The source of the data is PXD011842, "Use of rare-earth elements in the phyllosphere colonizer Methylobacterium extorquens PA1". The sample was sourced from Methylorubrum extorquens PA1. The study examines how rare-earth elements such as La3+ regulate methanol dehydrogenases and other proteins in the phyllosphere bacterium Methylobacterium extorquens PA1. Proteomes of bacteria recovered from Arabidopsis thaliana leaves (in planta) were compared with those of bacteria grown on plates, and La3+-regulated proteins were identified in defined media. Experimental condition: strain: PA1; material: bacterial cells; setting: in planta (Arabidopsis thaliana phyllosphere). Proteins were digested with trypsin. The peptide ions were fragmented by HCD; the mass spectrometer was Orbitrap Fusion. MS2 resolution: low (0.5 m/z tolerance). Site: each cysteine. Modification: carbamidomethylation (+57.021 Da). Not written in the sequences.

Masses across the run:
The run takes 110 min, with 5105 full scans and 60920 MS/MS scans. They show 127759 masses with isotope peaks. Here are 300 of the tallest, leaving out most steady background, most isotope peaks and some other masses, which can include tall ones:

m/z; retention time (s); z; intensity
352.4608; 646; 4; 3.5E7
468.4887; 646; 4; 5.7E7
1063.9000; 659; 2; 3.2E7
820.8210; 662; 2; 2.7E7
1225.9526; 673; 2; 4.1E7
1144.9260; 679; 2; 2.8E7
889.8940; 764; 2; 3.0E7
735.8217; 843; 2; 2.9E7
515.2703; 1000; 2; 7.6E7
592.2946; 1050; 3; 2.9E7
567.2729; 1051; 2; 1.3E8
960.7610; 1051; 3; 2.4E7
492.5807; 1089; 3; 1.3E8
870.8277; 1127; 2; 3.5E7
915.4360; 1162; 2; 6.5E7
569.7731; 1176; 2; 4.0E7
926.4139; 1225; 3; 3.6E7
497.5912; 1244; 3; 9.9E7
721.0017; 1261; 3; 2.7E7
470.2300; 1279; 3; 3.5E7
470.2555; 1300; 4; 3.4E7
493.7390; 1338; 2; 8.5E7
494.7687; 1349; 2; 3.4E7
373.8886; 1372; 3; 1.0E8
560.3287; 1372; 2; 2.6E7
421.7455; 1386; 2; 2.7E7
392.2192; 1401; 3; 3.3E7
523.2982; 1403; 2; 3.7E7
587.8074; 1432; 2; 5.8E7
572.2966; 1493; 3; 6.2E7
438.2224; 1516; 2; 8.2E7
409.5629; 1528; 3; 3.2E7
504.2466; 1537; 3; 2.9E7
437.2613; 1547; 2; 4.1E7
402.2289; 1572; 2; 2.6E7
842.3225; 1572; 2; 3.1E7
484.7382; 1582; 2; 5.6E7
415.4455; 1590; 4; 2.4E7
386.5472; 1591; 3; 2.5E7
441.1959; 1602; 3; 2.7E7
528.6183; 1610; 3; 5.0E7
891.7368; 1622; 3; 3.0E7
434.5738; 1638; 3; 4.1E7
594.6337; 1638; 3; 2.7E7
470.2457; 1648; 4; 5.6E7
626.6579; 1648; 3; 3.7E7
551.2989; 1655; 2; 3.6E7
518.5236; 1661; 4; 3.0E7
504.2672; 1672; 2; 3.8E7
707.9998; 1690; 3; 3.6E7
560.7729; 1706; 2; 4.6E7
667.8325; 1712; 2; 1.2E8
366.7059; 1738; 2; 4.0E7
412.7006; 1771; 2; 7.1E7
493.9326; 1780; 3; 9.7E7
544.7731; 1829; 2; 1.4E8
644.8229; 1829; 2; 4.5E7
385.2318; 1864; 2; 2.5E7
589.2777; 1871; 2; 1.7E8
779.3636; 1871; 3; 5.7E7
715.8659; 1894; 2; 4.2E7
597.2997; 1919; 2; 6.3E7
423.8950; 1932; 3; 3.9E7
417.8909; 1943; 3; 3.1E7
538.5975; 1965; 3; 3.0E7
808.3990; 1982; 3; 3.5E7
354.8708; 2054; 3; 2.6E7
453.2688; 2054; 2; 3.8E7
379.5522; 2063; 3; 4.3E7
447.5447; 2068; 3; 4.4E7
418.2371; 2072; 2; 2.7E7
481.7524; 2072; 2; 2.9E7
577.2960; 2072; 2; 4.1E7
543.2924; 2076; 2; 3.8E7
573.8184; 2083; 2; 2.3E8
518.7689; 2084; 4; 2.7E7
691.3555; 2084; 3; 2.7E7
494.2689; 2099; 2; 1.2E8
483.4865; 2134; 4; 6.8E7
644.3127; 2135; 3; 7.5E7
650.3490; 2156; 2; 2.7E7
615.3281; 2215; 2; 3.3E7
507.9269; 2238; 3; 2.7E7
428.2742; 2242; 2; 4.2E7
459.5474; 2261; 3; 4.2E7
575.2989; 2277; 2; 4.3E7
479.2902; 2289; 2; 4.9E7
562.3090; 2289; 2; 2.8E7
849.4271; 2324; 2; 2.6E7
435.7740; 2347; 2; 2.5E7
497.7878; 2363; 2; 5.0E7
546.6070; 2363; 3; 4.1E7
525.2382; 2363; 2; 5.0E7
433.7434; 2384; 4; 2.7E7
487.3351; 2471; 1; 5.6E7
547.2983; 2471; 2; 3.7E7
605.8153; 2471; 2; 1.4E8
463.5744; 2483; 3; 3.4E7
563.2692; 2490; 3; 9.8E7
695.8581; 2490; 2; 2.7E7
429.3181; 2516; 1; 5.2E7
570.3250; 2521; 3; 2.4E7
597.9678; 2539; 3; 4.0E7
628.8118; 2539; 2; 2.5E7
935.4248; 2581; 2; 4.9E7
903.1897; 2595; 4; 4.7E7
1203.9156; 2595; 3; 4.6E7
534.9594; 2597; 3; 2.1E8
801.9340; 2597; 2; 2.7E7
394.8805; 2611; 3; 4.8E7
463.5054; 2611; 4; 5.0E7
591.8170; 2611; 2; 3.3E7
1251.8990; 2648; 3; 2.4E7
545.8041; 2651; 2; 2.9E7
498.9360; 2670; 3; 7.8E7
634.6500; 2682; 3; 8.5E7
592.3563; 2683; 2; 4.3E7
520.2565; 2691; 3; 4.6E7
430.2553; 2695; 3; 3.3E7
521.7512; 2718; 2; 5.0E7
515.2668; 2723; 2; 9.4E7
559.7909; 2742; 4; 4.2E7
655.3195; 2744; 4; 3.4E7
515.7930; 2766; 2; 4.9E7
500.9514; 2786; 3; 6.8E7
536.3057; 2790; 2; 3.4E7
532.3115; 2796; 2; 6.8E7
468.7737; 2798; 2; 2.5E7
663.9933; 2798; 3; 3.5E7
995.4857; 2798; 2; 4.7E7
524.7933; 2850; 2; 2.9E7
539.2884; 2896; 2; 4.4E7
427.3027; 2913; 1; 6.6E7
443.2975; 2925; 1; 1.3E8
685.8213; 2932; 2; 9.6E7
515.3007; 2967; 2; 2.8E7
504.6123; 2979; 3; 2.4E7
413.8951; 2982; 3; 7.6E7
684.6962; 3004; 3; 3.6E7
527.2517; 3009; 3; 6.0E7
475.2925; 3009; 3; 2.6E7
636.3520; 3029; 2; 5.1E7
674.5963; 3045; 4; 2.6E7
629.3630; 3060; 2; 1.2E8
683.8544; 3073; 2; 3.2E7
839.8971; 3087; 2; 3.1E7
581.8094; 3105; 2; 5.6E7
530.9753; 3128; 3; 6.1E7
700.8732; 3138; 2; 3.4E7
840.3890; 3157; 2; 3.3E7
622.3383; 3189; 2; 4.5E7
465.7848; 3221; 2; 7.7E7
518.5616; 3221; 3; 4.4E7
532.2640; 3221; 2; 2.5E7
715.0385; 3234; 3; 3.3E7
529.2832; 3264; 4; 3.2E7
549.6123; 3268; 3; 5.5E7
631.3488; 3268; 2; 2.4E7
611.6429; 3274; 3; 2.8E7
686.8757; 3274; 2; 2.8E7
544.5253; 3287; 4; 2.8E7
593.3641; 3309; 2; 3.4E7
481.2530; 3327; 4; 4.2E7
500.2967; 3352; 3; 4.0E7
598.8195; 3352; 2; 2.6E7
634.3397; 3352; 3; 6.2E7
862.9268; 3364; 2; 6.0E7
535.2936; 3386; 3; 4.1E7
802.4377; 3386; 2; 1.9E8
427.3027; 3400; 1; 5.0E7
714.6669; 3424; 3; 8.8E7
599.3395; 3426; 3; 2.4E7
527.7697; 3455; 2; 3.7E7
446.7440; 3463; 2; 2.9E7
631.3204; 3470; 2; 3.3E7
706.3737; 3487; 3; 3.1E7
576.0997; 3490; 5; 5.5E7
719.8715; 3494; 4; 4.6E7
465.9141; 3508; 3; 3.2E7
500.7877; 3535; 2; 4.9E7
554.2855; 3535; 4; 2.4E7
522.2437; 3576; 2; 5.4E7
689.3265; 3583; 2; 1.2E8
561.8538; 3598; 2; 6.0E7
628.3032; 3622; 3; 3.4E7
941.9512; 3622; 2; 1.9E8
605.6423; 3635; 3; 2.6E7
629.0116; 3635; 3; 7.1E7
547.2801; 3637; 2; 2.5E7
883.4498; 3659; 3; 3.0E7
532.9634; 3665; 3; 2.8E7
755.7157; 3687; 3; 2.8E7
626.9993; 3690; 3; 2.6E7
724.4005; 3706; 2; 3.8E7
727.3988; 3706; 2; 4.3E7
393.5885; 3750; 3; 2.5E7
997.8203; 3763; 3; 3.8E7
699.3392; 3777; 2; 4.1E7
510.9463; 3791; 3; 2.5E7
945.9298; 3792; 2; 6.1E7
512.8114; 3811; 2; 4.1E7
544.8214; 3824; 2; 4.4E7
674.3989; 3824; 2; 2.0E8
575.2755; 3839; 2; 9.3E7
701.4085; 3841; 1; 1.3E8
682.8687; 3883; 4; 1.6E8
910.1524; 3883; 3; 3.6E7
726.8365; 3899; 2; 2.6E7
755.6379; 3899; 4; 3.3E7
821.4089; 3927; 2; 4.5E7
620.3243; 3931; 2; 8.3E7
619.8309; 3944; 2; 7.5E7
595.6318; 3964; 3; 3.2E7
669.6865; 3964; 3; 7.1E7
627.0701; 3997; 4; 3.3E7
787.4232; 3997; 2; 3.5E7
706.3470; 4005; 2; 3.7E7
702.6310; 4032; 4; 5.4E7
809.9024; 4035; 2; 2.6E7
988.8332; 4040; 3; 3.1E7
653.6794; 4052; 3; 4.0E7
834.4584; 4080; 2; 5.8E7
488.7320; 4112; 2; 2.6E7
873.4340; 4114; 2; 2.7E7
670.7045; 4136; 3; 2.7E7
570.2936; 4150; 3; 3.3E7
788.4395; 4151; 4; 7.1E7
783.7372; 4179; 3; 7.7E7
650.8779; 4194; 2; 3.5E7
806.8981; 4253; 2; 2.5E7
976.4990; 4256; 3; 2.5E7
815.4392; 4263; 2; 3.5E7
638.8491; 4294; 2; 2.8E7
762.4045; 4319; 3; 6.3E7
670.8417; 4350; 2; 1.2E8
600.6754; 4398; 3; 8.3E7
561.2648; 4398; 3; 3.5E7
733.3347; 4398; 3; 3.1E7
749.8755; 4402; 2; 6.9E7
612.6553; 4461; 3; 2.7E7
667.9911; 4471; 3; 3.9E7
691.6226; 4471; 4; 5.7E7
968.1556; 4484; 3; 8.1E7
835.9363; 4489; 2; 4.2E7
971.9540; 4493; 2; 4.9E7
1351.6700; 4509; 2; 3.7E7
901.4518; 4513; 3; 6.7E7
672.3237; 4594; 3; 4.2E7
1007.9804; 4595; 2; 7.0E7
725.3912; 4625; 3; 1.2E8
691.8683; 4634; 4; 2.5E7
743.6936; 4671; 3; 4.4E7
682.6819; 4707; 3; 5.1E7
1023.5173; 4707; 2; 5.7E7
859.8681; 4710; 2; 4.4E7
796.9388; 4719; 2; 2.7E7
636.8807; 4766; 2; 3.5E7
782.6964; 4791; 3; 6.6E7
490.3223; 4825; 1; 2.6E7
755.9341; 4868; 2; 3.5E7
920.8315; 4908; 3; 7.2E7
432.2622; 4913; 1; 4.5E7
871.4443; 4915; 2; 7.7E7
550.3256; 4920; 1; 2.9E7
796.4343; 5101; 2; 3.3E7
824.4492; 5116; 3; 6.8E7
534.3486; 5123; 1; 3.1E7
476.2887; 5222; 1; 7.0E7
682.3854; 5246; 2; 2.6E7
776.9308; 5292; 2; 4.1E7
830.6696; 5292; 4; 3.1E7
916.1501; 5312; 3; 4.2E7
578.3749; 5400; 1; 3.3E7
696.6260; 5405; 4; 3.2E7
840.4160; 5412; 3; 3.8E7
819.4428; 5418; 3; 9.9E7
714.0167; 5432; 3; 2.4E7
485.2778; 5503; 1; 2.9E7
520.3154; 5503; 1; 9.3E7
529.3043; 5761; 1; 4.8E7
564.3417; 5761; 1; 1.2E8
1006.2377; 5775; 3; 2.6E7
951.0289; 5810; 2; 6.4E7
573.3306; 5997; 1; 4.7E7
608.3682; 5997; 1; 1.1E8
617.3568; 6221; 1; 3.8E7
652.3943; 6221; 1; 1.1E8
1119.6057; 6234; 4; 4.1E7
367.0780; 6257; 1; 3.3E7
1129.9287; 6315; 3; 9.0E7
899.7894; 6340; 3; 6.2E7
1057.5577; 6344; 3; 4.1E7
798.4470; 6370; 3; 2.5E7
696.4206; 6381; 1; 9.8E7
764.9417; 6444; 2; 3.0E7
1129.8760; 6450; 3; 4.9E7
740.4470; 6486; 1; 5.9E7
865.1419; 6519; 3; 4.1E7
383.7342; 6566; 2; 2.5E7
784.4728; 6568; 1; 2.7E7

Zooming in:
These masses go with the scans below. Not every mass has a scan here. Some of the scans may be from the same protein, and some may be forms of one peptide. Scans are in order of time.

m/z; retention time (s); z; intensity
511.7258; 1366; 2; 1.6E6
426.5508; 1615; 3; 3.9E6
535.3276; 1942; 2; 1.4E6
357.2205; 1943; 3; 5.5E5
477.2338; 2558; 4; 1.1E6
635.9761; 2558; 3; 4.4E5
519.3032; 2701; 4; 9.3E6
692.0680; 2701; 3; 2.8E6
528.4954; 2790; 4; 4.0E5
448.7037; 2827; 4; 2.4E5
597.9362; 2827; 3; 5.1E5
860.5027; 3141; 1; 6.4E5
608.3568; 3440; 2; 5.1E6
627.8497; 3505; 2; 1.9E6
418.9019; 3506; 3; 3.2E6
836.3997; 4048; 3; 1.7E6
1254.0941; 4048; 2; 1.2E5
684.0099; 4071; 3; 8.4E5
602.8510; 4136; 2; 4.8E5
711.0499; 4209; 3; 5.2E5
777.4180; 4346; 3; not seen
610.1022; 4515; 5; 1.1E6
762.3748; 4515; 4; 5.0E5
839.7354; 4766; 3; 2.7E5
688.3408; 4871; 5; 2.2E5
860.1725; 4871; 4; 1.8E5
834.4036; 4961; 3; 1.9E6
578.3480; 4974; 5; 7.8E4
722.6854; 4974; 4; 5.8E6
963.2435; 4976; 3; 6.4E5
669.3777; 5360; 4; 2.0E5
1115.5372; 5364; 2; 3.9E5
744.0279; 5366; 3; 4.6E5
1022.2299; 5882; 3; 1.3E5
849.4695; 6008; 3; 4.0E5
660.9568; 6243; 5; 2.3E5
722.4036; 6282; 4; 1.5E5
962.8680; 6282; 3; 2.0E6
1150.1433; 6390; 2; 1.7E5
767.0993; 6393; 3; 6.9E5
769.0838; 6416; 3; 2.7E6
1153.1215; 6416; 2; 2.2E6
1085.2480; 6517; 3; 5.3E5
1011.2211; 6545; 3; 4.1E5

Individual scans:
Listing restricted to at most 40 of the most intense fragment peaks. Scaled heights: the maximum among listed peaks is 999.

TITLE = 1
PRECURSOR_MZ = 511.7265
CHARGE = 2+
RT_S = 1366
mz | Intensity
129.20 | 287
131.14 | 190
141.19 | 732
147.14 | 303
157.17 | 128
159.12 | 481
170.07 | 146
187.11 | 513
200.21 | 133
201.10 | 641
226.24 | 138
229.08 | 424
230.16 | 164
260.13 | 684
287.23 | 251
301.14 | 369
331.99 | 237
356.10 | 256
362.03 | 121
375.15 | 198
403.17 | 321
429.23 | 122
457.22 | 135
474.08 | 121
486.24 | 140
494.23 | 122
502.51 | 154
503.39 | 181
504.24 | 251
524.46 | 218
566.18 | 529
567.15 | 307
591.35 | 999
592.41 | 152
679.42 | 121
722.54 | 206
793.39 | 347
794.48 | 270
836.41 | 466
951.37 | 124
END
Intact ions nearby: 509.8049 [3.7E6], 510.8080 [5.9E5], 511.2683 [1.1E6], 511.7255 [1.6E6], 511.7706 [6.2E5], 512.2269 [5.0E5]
Identified fragments: y1 (147.14), y2 (260.13), y3 (375.15), y4 (504.24), y5 (591.35), y7 (836.41), y8 (951.37), b2 (187.11), b3 (301.14), y1-H2O (129.20), y4-H2O (486.24), y5-H2O 2+ (287.23), b2-NH3 (170.07), a2 (159.12), y5 iso1 (592.41)
Interpretation: ADNMSEDLK, probability 99%

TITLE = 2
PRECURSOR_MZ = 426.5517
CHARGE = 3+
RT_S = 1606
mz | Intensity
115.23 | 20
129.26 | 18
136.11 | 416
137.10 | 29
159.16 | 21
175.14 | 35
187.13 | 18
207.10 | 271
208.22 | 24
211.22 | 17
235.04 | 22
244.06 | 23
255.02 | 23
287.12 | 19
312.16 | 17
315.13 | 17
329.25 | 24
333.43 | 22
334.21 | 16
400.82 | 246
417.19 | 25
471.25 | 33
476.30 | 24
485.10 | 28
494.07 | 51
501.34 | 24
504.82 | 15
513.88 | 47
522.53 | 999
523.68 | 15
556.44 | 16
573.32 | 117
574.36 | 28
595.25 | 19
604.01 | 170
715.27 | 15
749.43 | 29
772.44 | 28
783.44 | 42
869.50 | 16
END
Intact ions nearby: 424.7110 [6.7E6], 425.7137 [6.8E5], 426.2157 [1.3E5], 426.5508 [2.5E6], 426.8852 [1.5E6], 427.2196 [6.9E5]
Identified fragments: y1 (175.14), y3 (329.25), y4 (476.30), y5 (573.32), y7 2+ (400.82), y9 2+ (494.07), y10 2+ (522.53), y11 2+ (604.01), b2 (235.04), y7-NH3 (783.44), a2 (207.10), immonium Y (136.11), y5 iso1 (574.36)
Interpretation: AYGGEARPFGPR, probability 99%

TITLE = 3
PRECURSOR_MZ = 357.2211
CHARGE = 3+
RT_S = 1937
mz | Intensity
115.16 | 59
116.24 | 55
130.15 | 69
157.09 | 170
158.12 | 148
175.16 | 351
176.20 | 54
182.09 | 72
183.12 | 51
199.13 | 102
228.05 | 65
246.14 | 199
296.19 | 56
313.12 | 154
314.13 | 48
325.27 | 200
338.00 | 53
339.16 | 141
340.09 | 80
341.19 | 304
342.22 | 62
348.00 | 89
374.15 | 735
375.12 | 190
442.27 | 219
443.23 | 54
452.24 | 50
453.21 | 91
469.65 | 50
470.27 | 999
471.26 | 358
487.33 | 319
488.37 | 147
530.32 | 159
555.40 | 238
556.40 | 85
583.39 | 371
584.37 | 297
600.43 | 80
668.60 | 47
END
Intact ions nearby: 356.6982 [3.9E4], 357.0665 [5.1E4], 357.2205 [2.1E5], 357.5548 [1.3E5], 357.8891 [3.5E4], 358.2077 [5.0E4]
Identified fragments: y1 (175.16), y2 (246.14), y3 (374.15), y4 (487.33), y5 (600.43), b3 (341.19), b4 (470.27), b5 (583.39), y1-H2O (157.09), b4-H2O (452.24), b4-NH3 (453.21), y3 iso1 (375.12), b4 iso1 (471.26)
Interpretation: RALELIQAR, probability 99%

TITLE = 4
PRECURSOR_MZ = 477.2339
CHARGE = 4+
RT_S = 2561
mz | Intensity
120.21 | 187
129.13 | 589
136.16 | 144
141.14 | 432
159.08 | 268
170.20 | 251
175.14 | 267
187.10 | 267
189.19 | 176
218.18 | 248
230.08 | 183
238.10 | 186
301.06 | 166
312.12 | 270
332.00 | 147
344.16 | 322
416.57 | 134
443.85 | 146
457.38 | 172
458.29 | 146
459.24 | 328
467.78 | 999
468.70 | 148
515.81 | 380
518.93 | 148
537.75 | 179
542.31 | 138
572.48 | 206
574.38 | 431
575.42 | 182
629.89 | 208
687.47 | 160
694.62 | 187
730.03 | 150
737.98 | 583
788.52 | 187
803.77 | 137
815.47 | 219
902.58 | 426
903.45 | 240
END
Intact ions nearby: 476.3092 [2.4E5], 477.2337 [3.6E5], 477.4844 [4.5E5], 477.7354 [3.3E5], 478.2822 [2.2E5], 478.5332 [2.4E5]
Identified fragments: y1 (175.14), y2 (312.12), y3 2+ (238.10), y4 (574.38), y5 (687.47), y7 (815.47), y8 (902.58), y9 2+ (515.81), y10 2+ (572.48), y11 2+ (629.89), y12 2+ (694.62), y13 2+ (737.98), y14 2+ (803.77), b2 (187.10), b3 (301.06), a2 (159.08), y5 2+ or y9 3+ (344.16), immonium Y (136.16), y4 iso1 (575.42), y8 iso1 (903.45)
Interpretation: ADNMSEDLKSGALVYHR, probability 99%

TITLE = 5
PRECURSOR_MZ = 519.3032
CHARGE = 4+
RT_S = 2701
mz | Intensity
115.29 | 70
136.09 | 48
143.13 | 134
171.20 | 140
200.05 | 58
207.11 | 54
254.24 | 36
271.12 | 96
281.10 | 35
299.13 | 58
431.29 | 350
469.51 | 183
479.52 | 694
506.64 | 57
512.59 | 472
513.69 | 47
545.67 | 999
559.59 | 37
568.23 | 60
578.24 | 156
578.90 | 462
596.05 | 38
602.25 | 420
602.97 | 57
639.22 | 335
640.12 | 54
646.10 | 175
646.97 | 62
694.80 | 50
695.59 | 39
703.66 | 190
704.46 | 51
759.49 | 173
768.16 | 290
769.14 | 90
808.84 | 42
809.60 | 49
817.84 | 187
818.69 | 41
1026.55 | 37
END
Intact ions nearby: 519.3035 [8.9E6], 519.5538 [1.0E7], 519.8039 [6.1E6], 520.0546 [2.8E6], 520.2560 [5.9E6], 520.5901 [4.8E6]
Identified fragments: y10 2+ (568.23), y12 2+ (646.10), y12 3+ (431.29), y13 2+ (703.66), y13 3+ (469.51), y14 2+ (768.16), y14 3+ (512.59), y15 2+ (817.84), y15 3+ (545.67), y17 3+ (602.25), b2 (143.13), b3 (271.12)
Interpretation: AAQAVVEDGVARPILVGRPR, probability 90%

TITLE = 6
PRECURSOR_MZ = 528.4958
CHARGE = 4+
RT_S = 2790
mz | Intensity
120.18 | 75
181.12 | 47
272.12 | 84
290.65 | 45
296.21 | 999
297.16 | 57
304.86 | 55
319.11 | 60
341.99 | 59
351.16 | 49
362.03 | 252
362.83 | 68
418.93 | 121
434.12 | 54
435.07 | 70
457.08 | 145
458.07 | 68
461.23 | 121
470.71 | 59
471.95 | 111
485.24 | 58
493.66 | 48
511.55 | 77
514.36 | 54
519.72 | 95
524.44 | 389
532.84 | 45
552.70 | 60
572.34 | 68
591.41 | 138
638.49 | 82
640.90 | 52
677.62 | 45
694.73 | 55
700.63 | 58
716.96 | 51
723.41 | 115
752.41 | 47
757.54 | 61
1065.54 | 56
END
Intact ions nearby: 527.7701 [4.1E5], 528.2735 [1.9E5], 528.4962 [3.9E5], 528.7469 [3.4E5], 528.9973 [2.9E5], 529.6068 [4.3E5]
Identified fragments: y4 (591.41), y10 2+ (638.49), b4 (461.23), b5 2+ (304.86), b6 (723.41), b6 2+ (362.03), b7 2+ (418.93), b9 2+ (532.84), b10-H2O 2+ (572.34), a3 (296.21), immonium F (120.18)
Interpretation: HGEHFDLIDPEDDPRYR, probability 90%

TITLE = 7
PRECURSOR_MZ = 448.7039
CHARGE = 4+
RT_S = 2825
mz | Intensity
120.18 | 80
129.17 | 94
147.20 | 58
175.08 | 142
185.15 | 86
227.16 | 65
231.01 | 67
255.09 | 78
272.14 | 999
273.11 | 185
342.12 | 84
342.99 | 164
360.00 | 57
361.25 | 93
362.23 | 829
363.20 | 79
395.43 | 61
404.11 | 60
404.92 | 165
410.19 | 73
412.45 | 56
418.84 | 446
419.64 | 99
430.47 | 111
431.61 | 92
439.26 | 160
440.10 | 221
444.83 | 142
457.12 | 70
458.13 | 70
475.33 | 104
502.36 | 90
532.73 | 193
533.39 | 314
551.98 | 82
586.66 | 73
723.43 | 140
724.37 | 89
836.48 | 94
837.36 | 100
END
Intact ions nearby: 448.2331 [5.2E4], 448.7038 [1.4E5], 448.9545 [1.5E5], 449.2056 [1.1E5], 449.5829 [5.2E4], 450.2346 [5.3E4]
Compared with scan 6, the neutral mass is about 319.17 Da lighter. The peaks in common include that scan's b6, b6 2+, b7 2+ and b9 2+. Shifted by that mass: that scan's y4 to 272.14 (y2 here).
Identified fragments: y1 (175.08), y2 (272.14), y4 (502.36), b6 (723.43), b6 2+ (362.23), b7 (836.48), b7 2+ (418.84), b8 2+ (475.33), b9 2+ (532.73), y2-NH3 (255.09), immonium F (120.18)
Interpretation: HGEHFDLIDPEDDPR, probability 99%

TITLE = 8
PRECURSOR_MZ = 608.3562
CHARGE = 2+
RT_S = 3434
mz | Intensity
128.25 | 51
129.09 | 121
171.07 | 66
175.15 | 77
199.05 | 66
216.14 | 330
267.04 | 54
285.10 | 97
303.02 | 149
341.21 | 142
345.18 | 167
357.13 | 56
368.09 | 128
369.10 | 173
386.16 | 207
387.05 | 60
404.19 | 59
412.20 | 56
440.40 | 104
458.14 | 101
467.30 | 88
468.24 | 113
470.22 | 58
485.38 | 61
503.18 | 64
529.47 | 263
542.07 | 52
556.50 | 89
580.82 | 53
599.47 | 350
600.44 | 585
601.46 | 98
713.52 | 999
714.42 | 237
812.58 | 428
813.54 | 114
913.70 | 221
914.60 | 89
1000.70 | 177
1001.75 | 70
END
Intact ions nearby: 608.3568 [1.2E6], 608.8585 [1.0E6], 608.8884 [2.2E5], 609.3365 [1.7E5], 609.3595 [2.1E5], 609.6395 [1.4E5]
Identified fragments: y1 (175.15), y3 (345.18), y4 (458.14), y5 (529.47), y6 (600.44), y7 (713.52), y7 2+ (357.13), y8 (812.58), y9 (913.70), y10 (1000.70), b2 (216.14), b3 (303.02), b4 (404.19), b5 (503.18), y4-H2O (440.40), b2-NH3 (199.05), b3-H2O (285.10), b4-H2O (386.16), b5-H2O (485.38), precursor-H2O 2+ (599.47), y6 iso1 (601.46), y7 iso1 (714.42), y8 iso1 (813.54), y9 iso1 (914.60), y10 iso1 (1001.75)
Interpretation: TNSTVIAALAVR, probability 99%

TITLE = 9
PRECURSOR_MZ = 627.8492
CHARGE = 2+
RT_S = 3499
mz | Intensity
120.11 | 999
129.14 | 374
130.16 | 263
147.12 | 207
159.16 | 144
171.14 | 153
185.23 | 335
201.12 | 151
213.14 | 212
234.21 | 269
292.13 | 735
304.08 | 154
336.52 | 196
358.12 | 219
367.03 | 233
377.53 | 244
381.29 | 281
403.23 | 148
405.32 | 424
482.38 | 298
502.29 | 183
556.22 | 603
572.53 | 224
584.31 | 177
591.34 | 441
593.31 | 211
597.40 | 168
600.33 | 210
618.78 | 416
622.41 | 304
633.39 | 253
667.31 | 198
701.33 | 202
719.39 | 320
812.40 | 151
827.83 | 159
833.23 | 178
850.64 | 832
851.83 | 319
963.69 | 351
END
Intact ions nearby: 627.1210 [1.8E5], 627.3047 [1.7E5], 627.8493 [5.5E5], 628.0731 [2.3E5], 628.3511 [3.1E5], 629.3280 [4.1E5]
Identified fragments: y1 (147.12), y2 (234.21), y3 (381.29), y5 (591.34), y6 (719.39), y7 (850.64), y8 (963.69), y8 2+ (482.38), y9 2+ (556.22), y10 2+ (584.31), b3 (292.13), b4 (405.32), y1-H2O (129.14), precursor-H2O 2+ (618.78), immonium F (120.11), y7 iso1 (851.83)
Interpretation: SGFIMKPLFSK, probability 99%

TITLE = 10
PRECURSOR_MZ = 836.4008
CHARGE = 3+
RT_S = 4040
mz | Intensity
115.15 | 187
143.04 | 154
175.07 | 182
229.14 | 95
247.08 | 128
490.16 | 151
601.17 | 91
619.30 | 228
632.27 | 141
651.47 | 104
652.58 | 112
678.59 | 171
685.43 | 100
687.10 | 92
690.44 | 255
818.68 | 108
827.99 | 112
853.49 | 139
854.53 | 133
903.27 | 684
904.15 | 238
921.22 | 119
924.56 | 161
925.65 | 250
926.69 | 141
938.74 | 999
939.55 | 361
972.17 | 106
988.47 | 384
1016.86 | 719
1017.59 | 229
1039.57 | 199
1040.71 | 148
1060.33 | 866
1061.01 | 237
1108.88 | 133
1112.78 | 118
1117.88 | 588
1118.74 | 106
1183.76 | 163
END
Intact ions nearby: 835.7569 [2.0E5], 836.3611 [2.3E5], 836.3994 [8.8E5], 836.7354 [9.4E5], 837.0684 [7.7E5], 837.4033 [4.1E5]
Identified fragments: y1 (175.07), y4 (490.16), y5 (619.30), y6 (690.44), y7 (853.49), y8 (924.56), y9 (1039.57), y16 2+ (903.27), y17 2+ (938.74), y18 2+ (988.47), y19 2+ (1016.86), y20 2+ (1060.33), y21 2+ (1117.88), b2 (143.04), b7 (632.27), b12 (1112.78), b14 2+ (678.59), b17 2+ (827.99), b8-H2O (685.43), a2 (115.15), y9 iso1 (1040.71)
Interpretation: AAMDSGVAGRPVENIDAYAESLDR, probability 99%

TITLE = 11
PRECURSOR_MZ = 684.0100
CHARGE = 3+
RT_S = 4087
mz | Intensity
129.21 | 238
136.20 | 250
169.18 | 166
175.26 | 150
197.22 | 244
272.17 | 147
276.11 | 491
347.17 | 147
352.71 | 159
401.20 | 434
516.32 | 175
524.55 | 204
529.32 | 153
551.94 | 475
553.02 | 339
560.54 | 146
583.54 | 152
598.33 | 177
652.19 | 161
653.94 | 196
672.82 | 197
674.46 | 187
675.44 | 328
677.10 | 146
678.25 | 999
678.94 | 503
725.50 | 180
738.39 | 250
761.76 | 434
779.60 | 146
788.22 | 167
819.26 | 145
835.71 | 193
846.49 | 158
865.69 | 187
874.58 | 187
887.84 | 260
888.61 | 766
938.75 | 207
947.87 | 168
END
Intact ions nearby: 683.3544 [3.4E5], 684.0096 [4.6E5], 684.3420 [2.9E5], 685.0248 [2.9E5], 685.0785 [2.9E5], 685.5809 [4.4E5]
Identified fragments: y1 (175.26), y2 (276.11), y4 (551.94), y13 2+ (761.76), y14 2+ (819.26), y17 2+ (947.87), b5 (529.32), b16 2+ (887.84), a1 (129.21), b17 2+ or y17-H2O 2+ (938.75), precursor-H2O 3+ (678.25)
Interpretation: RGEADALICGLEGRFETR, probability 90%

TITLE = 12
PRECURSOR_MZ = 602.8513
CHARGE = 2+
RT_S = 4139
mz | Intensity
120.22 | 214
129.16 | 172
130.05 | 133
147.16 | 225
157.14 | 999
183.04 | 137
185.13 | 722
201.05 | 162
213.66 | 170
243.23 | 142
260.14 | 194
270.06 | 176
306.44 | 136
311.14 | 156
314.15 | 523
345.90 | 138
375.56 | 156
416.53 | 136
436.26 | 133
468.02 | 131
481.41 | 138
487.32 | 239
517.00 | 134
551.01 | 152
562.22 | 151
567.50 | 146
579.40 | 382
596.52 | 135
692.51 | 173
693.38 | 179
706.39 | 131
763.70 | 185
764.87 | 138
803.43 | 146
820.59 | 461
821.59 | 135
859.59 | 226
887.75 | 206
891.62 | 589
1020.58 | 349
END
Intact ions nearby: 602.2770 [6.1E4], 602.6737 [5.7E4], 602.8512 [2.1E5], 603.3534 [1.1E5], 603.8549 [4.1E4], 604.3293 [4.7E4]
Identified fragments: y1 (147.16), y2 (260.14), y5 (579.40), y6 (692.51), y8 (820.59), y9 (891.62), y10 (1020.58), y11 2+ (567.50), b2 (185.13), b3 (314.15), y1-H2O (129.16), y2-NH3 (243.23), a2 (157.14), y8 iso1 (821.59)
Interpretation: ALEAGALGYVLK, probability 99%

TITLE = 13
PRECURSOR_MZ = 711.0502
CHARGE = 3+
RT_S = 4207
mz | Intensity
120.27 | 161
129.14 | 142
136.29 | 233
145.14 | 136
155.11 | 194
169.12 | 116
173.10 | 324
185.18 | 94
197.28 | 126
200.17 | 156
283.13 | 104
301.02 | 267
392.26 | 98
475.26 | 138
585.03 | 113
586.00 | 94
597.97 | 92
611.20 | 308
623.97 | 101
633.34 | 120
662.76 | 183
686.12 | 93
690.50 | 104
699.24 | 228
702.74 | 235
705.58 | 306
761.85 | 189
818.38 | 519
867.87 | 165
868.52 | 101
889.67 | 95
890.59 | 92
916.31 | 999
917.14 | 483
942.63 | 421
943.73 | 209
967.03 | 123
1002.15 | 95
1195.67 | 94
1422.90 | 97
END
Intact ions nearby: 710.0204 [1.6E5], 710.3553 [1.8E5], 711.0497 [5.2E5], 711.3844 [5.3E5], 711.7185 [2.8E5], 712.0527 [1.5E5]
Identified fragments: y3 (392.26), y5 (633.34), y8 (942.63), y10 2+ (597.97), y12 (1422.90), y12 3+ (475.26), y13 2+ (761.85), y14 2+ (818.38), y15 2+ (867.87), y16 2+ (916.31), y16 3+ (611.20), y18 2+ (1002.15), b2 (129.14), b3 (200.17), b4-H2O (283.13), y8 iso1 (943.73)
Interpretation: GAATPVLVIDDHPIVLQGCR, probability 99%

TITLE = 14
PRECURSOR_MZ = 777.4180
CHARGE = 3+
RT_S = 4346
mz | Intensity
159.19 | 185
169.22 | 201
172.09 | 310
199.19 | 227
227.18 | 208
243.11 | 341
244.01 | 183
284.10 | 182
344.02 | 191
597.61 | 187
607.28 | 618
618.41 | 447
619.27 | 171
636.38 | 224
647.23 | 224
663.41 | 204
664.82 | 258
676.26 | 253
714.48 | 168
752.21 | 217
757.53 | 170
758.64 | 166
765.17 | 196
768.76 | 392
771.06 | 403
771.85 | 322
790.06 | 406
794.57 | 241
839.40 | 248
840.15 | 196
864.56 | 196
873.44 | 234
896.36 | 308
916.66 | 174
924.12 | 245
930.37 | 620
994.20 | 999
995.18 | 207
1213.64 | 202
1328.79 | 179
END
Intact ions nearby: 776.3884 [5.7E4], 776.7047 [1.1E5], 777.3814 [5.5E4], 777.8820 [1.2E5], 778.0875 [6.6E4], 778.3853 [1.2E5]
Identified fragments: y5 (676.26), y10 2+ (618.41), y13 2+ (790.06), y14 2+ (839.40), y15 2+ (896.36), y17 2+ (994.20), y17 3+ (663.41), b2 (172.09), b3 (243.11), b4 (344.02), b8 (752.21)
Interpretation: (carb)-GAATPVLVIDDHPIVLQGCRR, probability 30%

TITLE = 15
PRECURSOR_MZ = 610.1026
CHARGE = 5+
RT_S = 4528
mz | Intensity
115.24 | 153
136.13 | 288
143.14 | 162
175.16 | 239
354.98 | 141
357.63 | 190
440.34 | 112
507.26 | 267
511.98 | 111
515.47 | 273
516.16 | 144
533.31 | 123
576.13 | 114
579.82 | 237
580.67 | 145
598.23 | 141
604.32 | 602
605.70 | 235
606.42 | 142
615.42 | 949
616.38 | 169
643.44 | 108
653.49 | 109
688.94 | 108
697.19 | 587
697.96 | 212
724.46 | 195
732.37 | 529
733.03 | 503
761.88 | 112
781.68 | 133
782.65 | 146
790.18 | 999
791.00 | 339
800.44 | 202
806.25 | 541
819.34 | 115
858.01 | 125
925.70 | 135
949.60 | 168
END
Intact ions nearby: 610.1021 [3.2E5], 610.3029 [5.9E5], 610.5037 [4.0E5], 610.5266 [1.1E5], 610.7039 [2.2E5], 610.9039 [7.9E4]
Identified fragments: y1 (175.16), y8 2+ (515.47), y9 2+ (579.82), y10 2+ (615.42), y11 2+ (697.19), y13 2+ (790.18), y23 3+ (858.01), b2 (143.14), b6 (533.31), b11 2+ (507.26), a7 (604.32), y12 2+ or a9 (732.37), immonium Y (136.13)
Interpretation: AAMDSGVAGRPVENIDAYAESLDRFVHR, probability 90%

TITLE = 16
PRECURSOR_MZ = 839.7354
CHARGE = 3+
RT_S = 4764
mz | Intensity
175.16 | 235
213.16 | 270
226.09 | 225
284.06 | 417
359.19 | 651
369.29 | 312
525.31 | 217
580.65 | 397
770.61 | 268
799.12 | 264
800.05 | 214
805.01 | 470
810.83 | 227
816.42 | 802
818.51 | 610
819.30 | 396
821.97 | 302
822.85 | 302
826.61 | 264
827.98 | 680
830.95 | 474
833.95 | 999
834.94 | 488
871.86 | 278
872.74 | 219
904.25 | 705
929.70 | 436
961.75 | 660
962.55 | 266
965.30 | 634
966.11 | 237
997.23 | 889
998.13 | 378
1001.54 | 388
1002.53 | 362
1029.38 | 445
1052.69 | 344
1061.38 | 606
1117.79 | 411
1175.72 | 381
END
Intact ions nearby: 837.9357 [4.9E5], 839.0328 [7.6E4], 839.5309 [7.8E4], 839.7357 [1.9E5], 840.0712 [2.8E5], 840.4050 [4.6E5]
Identified fragments: y1 (175.16), y8 (1001.54), y14 2+ (810.83), y16 2+ (904.25), y17 2+ (961.75), y18 2+ (997.23), y19 2+ (1061.38), y20 2+ (1117.79), y22 3+ (816.42), b3 (284.06), b5 (525.31), precursor-H2O 3+ (833.95)
Interpretation: APDLQADGEM(ox)QADSALSELIRDR, probability 90%

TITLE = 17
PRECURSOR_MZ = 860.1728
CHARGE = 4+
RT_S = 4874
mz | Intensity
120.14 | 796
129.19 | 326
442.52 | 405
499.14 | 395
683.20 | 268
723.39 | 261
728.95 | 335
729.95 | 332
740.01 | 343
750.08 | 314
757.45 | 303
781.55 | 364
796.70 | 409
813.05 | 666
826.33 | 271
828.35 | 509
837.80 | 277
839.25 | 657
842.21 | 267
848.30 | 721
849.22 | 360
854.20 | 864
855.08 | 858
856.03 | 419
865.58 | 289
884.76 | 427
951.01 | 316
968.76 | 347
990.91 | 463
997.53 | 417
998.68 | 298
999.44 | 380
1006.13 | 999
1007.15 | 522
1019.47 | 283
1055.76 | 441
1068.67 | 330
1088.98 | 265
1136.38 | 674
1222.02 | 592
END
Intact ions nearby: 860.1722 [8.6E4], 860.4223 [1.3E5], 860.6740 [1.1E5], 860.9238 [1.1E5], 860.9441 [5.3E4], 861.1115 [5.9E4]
Identified fragments: y9 (997.53), y10 (1068.67), y28 3+ (1006.13), b2 (129.19), b21 2+ (1136.38), b31 3+ (1088.98), y19 2+ or b28 3+ (990.91), immonium F (120.14), y9 iso1 (998.68)
Interpretation: GAFFLADTHVRQDPSAEEIADVAIACANHVGR, probability 90%

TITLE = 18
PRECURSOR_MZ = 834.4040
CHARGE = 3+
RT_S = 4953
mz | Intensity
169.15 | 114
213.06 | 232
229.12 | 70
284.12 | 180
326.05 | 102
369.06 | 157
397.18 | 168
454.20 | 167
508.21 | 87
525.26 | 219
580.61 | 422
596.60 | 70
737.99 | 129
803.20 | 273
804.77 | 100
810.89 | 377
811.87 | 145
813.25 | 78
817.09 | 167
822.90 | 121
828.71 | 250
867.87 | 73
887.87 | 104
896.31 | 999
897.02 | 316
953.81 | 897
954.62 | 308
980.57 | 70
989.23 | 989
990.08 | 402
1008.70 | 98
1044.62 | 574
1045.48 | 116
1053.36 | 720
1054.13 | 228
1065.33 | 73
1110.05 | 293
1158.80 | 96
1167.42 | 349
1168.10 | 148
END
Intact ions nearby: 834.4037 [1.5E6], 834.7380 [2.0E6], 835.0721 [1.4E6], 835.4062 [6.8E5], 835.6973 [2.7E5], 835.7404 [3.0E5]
Relative to scan 16, this peptide measures about 15.99 Da lighter. The peaks in common include that scan's b3 and b5. Moved by the same mass, divided by the ion's charge: scan 16's y14 2+ to 803.20, y16 2+ to 896.31, y17 2+ to 953.81, y18 2+ to 989.23, y19 2+ to 1053.36.
Identified fragments: y10 2+ (580.61), y14 2+ (803.20), y15 2+ (867.87), y16 2+ (896.31), y17 2+ (953.81), y18 2+ (989.23), y19 2+ (1053.36), y21 2+ (1167.42), y22 3+ (810.89), b2 (169.15), b3 (284.12), b4 (397.18), b5 (525.26), b5-NH3 (508.21), precursor-H2O 3+ (828.71)
Interpretation: APDLQADGEMQADSALSELIRDR, probability 90%

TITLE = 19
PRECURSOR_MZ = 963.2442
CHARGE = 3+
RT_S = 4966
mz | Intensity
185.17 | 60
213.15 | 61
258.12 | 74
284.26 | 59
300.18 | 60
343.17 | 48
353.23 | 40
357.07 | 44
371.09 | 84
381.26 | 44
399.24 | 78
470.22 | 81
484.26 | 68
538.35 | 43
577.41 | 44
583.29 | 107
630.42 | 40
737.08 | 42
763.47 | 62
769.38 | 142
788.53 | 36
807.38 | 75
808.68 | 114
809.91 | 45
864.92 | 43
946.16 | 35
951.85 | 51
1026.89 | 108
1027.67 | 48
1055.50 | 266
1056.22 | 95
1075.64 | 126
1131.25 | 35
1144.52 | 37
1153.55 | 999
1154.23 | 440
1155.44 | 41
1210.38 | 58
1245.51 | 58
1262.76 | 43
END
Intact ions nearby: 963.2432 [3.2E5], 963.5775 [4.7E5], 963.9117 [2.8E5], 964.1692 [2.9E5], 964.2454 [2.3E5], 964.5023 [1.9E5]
Identified fragments: y6 (630.42), y12 (1262.76), y16 2+ (808.68), y17 2+ (864.92), y20 2+ (1026.89), y21 2+ (1055.50), y23 2+ (1153.55), y23 3+ (769.38), b2 (213.15), b3 (284.26), b4 (399.24), b5 (470.22), b6 (583.29), b4-H2O (381.26), a2 (185.17)
Interpretation: VLADALPVGPLLIGPAKPAHILTPSVTAR, probability 90%

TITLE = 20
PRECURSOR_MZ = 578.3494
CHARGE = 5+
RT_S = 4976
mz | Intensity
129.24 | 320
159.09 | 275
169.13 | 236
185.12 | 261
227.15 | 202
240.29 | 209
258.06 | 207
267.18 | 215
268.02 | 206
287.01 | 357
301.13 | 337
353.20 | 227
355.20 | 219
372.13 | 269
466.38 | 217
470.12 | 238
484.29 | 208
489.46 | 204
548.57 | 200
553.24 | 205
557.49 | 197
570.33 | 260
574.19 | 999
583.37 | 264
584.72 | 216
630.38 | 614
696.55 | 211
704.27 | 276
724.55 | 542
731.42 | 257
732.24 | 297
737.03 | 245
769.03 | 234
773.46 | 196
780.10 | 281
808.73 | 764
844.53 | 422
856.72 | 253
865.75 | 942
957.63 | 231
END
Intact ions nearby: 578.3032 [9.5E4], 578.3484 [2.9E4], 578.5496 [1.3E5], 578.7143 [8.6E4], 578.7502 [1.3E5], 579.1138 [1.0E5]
Same neutral mass as scan 19, at another charge and at about the same time. Recurring here: that scan's b6, y6 and y16 2+.
Identified fragments: y6 (630.38), y7 (731.42), y8 (844.53), y9 (957.63), y15 2+ (780.10), y16 2+ (808.73), y22 3+ (737.03), b6 (583.37), a2 (185.12), y5 2+ or b3-NH3 (267.18)
Interpretation: VLADALPVGPLLIGPAKPAHILTPSVTAR, probability 90%

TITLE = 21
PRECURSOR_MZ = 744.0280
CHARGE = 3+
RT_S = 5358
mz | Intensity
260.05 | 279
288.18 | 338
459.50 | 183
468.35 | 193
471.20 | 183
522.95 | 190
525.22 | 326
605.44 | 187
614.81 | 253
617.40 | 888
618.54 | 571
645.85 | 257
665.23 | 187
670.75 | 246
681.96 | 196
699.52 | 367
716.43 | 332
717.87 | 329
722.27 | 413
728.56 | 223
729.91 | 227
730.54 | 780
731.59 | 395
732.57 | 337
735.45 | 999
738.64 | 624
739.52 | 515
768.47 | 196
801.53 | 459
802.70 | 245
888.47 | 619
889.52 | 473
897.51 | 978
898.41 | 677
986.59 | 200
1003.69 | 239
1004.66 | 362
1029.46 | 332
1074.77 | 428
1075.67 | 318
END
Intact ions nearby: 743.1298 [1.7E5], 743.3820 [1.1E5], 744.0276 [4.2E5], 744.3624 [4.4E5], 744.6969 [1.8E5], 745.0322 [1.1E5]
Identified fragments: y2 (288.18), y5 (617.40), y6 (730.54), y7 (801.53), y8 (888.47), y9 (1003.69), y10 (1074.77), b5 (525.22), b8 (768.47), b9 (897.51), y9-NH3 (986.59), b12-H2O 2+ (605.44), y6 iso1 (731.59), y7 iso1 (802.70), b9 iso1 (898.41), y10 iso1 (1075.67)
Interpretation: APDLQADGEMQADSALSELIR, probability 99%

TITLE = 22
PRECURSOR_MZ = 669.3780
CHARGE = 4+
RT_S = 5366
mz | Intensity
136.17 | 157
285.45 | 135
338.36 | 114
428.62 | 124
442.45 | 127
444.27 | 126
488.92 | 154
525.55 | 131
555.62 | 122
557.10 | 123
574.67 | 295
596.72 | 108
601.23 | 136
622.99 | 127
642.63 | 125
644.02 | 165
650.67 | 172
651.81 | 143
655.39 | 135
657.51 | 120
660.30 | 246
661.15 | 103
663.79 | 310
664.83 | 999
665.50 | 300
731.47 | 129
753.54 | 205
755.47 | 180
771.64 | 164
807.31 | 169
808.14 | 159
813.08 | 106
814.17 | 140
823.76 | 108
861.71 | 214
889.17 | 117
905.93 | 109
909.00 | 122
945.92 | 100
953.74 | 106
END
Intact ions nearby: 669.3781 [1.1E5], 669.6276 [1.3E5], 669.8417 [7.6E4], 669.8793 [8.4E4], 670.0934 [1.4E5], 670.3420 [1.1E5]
Identified fragments: y9 2+ (488.92), y12 2+ (655.39), y14 2+ (755.47), y15 2+ (813.08), y16 2+ (861.71), b7 (753.54), b9 (953.74), precursor-H2O 4+ (664.83)
Interpretation: VIRDVIGLSPDSIDFAGMSLIVTKK, probability 90%

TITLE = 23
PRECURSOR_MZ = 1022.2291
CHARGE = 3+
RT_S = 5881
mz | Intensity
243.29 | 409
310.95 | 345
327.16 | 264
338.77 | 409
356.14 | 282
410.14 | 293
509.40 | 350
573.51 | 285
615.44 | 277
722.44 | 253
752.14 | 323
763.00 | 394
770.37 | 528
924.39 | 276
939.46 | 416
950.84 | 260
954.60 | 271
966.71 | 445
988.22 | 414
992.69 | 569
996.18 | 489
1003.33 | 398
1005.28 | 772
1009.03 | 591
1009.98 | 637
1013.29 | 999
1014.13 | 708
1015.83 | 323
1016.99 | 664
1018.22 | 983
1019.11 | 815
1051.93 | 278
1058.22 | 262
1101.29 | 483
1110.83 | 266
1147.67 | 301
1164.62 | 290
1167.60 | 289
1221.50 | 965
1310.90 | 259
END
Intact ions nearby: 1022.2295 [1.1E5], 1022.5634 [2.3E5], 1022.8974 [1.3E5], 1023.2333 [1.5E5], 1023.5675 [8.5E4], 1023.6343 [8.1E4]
Identified fragments: y6 2+ (338.77), y12 2+ (615.44), b2 (243.29), b3 (356.14), b9 (939.46), b22 2+ (1051.93)
Interpretation: QNLVAVLSNGTAVLGLGDIGPLASKPVM(ox)EGK, probability 60%

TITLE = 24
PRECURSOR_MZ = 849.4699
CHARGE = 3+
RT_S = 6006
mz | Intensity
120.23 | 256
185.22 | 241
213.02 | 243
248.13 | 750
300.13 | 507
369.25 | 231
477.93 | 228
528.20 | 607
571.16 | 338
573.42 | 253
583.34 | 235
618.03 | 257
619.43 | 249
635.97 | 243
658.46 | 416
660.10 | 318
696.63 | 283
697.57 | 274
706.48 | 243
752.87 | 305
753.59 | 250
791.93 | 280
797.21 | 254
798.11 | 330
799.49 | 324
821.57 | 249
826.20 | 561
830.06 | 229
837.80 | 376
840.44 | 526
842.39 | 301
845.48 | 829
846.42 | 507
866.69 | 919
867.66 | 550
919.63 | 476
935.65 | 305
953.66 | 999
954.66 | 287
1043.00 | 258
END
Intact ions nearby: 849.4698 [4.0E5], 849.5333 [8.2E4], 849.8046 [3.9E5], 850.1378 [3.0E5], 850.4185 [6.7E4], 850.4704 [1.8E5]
Identified fragments: y2 (248.13), y5 (573.42), y9 (919.63), b2 (213.02), b3 (369.25), b5 (583.34), b6 (696.63), b7 (753.59), b8 (866.69), b9 (953.66), b12-H2O 2+ (618.03), a2 or b3 2+ (185.22), immonium F (120.23), b8 iso1 (867.66), b9 iso1 (954.66)
Interpretation: VIRDVIGLSPDSIDFAGMSLIVTK, probability 99%

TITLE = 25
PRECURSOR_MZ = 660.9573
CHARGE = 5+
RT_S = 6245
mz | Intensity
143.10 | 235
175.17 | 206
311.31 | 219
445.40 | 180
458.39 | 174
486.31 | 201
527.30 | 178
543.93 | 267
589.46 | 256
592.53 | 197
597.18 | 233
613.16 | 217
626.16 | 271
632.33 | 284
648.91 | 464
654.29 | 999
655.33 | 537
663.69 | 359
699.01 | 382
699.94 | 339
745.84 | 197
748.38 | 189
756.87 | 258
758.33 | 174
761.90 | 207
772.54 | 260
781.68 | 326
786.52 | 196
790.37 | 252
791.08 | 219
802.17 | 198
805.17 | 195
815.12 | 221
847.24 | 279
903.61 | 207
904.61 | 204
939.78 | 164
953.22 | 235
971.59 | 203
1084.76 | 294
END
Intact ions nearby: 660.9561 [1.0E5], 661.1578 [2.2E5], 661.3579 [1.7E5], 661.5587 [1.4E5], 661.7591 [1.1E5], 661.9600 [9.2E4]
Identified fragments: y1 (175.17), y7 (786.52), y9 (971.59), y10 (1084.76), y13 2+ (663.69), y14 2+ (699.01), y15 2+ (748.38), y16 2+ (805.17), y19 3+ (632.33), b14 2+ (790.37), b15 2+ (847.24), b16 2+ (903.61), b17 2+ (953.22), y5-NH3 (527.30), y11 2+ or y18-H2O 3+ (592.53)
Interpretation: M(ox)NIPVFHDDQHGTAIIVAAAVLNALELAGKR, probability 90%

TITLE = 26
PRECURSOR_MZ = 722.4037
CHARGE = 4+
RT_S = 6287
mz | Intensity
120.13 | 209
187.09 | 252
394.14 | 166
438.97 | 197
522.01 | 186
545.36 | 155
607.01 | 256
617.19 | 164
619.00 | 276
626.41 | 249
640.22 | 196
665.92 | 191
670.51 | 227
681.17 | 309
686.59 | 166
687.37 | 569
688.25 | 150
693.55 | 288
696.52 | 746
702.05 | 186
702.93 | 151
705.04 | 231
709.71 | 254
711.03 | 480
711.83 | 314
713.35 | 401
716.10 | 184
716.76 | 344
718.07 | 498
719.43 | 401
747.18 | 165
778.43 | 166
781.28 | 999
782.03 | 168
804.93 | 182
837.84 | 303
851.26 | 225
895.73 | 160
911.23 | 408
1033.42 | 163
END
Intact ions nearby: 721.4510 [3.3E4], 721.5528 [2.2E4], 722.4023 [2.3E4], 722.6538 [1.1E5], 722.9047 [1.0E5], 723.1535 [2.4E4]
Identified fragments: y5 (681.17), y6 (778.43), y11 2+ (617.19), y16 2+ (837.84), y17 2+ (911.23), a2 (187.09), y15 2+ or b8 (781.28), precursor-H2O 4+ (718.07), immonium F (120.13)
Interpretation: TLAEVIPGADVFIGLSAGGVLKPEYLEK, probability 90%

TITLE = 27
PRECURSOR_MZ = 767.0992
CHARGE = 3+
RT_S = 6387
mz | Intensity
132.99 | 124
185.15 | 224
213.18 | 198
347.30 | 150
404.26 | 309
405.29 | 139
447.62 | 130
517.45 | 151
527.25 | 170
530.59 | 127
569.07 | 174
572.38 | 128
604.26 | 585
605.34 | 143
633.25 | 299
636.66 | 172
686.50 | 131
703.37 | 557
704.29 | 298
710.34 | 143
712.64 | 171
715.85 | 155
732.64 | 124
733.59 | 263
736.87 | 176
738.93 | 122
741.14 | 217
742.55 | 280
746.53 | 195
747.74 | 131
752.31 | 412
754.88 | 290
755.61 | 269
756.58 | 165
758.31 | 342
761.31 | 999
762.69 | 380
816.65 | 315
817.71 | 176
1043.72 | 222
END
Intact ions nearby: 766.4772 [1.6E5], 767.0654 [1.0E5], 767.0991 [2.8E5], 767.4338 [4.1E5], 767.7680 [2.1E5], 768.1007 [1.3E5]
Identified fragments: y3 (347.30), y4 (404.26), y5 (517.45), y6 (604.26), y7 (703.37), y8 (816.65), y10 (1043.72), b2 (213.18), b13 2+ (572.38), b9-H2O (710.34), b16-H2O 2+ (733.59), a2 (185.15), precursor-H2O 3+ (761.31), y6 iso1 (605.34), y7 iso1 (704.29), y8 iso1 (817.71)
Interpretation: IVTSGAGAAALACLNLLVSLGATR, probability 90%

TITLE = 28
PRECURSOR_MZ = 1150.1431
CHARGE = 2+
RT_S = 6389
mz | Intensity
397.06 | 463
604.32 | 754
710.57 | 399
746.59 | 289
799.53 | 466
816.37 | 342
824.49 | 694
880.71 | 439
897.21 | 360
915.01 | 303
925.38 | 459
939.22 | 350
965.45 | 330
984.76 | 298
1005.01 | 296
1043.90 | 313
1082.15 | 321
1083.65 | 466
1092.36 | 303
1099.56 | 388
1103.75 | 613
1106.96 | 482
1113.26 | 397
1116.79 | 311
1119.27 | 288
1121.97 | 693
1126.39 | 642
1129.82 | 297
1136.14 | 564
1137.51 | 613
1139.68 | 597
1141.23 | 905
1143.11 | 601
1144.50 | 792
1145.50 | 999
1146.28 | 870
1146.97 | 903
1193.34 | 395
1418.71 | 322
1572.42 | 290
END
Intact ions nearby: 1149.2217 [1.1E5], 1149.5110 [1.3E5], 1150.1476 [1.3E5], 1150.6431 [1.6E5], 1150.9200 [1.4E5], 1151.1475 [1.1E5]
Identified fragments: y6 (604.32), y8 (816.37), b10 (799.53), y21-H2O 2+ (984.76), y10 or y22 2+ (1043.90), precursor-H2O 2+ (1141.23)
Interpretation: IVTSGAGAAALACLNLLVSLGATR, probability 60%

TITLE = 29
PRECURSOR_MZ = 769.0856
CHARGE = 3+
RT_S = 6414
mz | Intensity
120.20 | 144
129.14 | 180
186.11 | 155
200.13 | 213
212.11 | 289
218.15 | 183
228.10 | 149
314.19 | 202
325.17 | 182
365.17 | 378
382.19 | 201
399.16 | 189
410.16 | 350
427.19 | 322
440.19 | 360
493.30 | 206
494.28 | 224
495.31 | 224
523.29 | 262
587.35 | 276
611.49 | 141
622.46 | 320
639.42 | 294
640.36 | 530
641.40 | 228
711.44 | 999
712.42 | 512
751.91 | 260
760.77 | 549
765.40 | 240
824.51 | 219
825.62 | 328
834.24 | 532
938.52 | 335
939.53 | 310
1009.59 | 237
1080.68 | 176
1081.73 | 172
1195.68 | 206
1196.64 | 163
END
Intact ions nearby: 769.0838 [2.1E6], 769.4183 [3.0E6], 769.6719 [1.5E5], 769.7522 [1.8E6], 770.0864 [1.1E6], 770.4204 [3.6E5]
Identified fragments: y2 (218.15), y3 (365.17), y4 (493.30), y5 (640.36), y6 (711.44), y7 (824.51), y8 (938.52), y9 (1009.59), y11 (1195.68), y14 2+ (760.77), y15 2+ (834.24), b2 (129.14), b3 (200.13), b4 (314.19), b5 (427.19), b7 (639.42), b6-NH3 (523.29), a7 (611.49), b7-NH3 or y5-H2O (622.46), immonium F (120.20), y5 iso1 (641.40), y6 iso1 (712.42), y11 iso1 (1196.64)
Interpretation: GAANILVFPNLDAANIAFQFAK, probability 99%

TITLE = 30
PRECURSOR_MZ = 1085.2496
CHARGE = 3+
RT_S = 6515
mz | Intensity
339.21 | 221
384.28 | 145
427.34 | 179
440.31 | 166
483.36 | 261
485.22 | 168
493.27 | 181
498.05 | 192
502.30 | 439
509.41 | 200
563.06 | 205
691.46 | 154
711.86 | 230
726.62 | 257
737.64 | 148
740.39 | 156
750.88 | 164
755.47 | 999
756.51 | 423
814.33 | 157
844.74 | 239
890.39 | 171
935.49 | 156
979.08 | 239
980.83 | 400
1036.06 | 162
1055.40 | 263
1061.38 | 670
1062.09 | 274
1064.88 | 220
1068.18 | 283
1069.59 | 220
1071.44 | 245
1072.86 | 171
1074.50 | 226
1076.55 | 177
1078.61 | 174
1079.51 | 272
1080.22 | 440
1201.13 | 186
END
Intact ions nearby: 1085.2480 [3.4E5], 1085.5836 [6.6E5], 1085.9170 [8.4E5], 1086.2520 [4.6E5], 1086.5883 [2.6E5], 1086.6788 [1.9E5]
Identified fragments: y5 (502.30), y8 (755.47), b4 (384.28), b5 (483.36), b8 (726.62), y4-H2O (427.34), precursor-H2O 3+ (1079.51), y8 iso1 (756.51)
Interpretation: GIVNVTAAAVVEAQAAVPLQVAPEAEPGVGPLSE, probability 60%

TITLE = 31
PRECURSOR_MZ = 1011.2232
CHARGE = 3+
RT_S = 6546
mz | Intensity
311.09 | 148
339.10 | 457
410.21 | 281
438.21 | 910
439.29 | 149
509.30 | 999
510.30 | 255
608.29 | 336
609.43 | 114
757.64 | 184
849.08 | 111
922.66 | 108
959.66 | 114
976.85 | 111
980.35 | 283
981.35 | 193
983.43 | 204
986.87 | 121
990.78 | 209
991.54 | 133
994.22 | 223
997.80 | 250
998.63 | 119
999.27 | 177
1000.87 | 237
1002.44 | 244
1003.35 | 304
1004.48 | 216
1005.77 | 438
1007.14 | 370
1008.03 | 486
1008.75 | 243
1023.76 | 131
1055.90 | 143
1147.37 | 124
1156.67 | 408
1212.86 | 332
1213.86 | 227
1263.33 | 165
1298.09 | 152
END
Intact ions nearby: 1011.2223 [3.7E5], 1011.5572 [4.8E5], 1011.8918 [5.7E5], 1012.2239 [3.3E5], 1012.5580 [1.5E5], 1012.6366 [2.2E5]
Identified fragments: y11 (1156.67), y20 2+ (976.85), y22 2+ (1055.90), y25 2+ (1212.86), y27 2+ (1298.09), b3 (339.10), b4 (438.21), b5 (509.30), b6 (608.29), b21 2+ (986.87), a3 (311.09), a4 (410.21), b4 iso1 (439.29), b5 iso1 (510.30), b6 iso1 (609.43)
Interpretation: (pyro)-QNLVAVLSNGTAVLGLGDIGPLASKPVMEGK, probability 90%

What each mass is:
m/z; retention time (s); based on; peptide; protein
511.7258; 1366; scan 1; ADNMSEDLK; dme
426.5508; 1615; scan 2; AYGGEARPFGPR; dme
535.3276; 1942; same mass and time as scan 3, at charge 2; RALELIQAR; dme
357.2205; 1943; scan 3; RALELIQAR; dme
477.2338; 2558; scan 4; ADNMSEDLKSGALVYHR; dme
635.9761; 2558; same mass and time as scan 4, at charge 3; ADNMSEDLKSGALVYHR; dme
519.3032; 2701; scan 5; AAQAVVEDGVARPILVGRPR; dme
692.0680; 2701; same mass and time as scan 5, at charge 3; AAQAVVEDGVARPILVGRPR; dme
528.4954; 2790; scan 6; HGEHFDLIDPEDDPRYR; dme
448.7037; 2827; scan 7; HGEHFDLIDPEDDPR; dme
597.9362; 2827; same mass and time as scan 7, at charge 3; HGEHFDLIDPEDDPR; dme
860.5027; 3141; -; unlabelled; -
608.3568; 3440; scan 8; TNSTVIAALAVR; dme
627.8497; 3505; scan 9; SGFIMKPLFSK; dme
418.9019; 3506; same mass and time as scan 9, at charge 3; SGFIMKPLFSK; dme
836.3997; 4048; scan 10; AAMDSGVAGRPVENIDAYAESLDR; dme
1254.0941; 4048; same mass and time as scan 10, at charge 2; AAMDSGVAGRPVENIDAYAESLDR; dme
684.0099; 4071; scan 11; RGEADALICGLEGRFETR; dme
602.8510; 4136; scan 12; ALEAGALGYVLK; mxcE
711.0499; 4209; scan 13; GAATPVLVIDDHPIVLQGCR; mxcE
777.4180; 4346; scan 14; (carb)-GAATPVLVIDDHPIVLQGCRR (only a guess); mxcE, if the peptide is right
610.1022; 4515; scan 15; AAMDSGVAGRPVENIDAYAESLDRFVHR; dme
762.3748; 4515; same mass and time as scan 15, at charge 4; AAMDSGVAGRPVENIDAYAESLDRFVHR; dme
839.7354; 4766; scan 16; APDLQADGEM(ox)QADSALSELIRDR; dme
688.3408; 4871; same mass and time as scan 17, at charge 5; GAFFLADTHVRQDPSAEEIADVAIACANHVGR; dme
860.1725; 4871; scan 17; GAFFLADTHVRQDPSAEEIADVAIACANHVGR; dme
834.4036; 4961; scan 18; APDLQADGEMQADSALSELIRDR; dme
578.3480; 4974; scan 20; VLADALPVGPLLIGPAKPAHILTPSVTAR; dme
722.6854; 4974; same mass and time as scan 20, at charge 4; VLADALPVGPLLIGPAKPAHILTPSVTAR; dme
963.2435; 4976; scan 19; VLADALPVGPLLIGPAKPAHILTPSVTAR; dme
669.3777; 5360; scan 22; VIRDVIGLSPDSIDFAGMSLIVTKK; dme
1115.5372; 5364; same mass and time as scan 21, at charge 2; APDLQADGEMQADSALSELIR; dme
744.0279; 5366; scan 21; APDLQADGEMQADSALSELIR; dme
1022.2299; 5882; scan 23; QNLVAVLSNGTAVLGLGDIGPLASKPVM(ox)EGK (uncertain); dme, if the peptide is right
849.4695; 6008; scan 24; VIRDVIGLSPDSIDFAGMSLIVTK; dme
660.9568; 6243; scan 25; M(ox)NIPVFHDDQHGTAIIVAAAVLNALELAGKR; dme
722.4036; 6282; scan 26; TLAEVIPGADVFIGLSAGGVLKPEYLEK; dme
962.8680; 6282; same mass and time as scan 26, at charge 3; TLAEVIPGADVFIGLSAGGVLKPEYLEK; dme
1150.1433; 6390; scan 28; IVTSGAGAAALACLNLLVSLGATR (uncertain); dme, if the peptide is right
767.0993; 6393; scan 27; IVTSGAGAAALACLNLLVSLGATR; dme
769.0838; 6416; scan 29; GAANILVFPNLDAANIAFQFAK; dme
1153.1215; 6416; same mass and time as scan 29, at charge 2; GAANILVFPNLDAANIAFQFAK; dme
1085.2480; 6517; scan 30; GIVNVTAAAVVEAQAAVPLQVAPEAEPGVGPLSE (uncertain); dme, if the peptide is right
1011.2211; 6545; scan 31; (pyro)-QNLVAVLSNGTAVLGLGDIGPLASKPVMEGK; dme

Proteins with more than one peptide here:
- Scans 1, 2, 3, 4, 5, 6, 7, 8, 9, 10, 11, 15, 16, 17, 18, 19, 20, 21, 22, 24, 25, 26, 27, 29 and 31: 23 peptides of NAD-dependent malic enzyme (dme, A0A1S1P810, Methylorubrum extorquens). These scans cover residues 2-18, 68-98, 158-188, 194-217, 252-279, 369-380, 402-440, 461-480, 495-511, 537-566, 569-625, 653-684 and 693-743 of its 777 residues. Scans 23, 28 and 30 may belong here too.
- Scans 12 and 13: 2 peptides of Two component transcriptional regulator (mxcE, A0A2N9AJF2, Methylorubrum extorquens). These scans cover residues 17-36 and 112-123 of its 229 residues. Scan 14 may belong here too.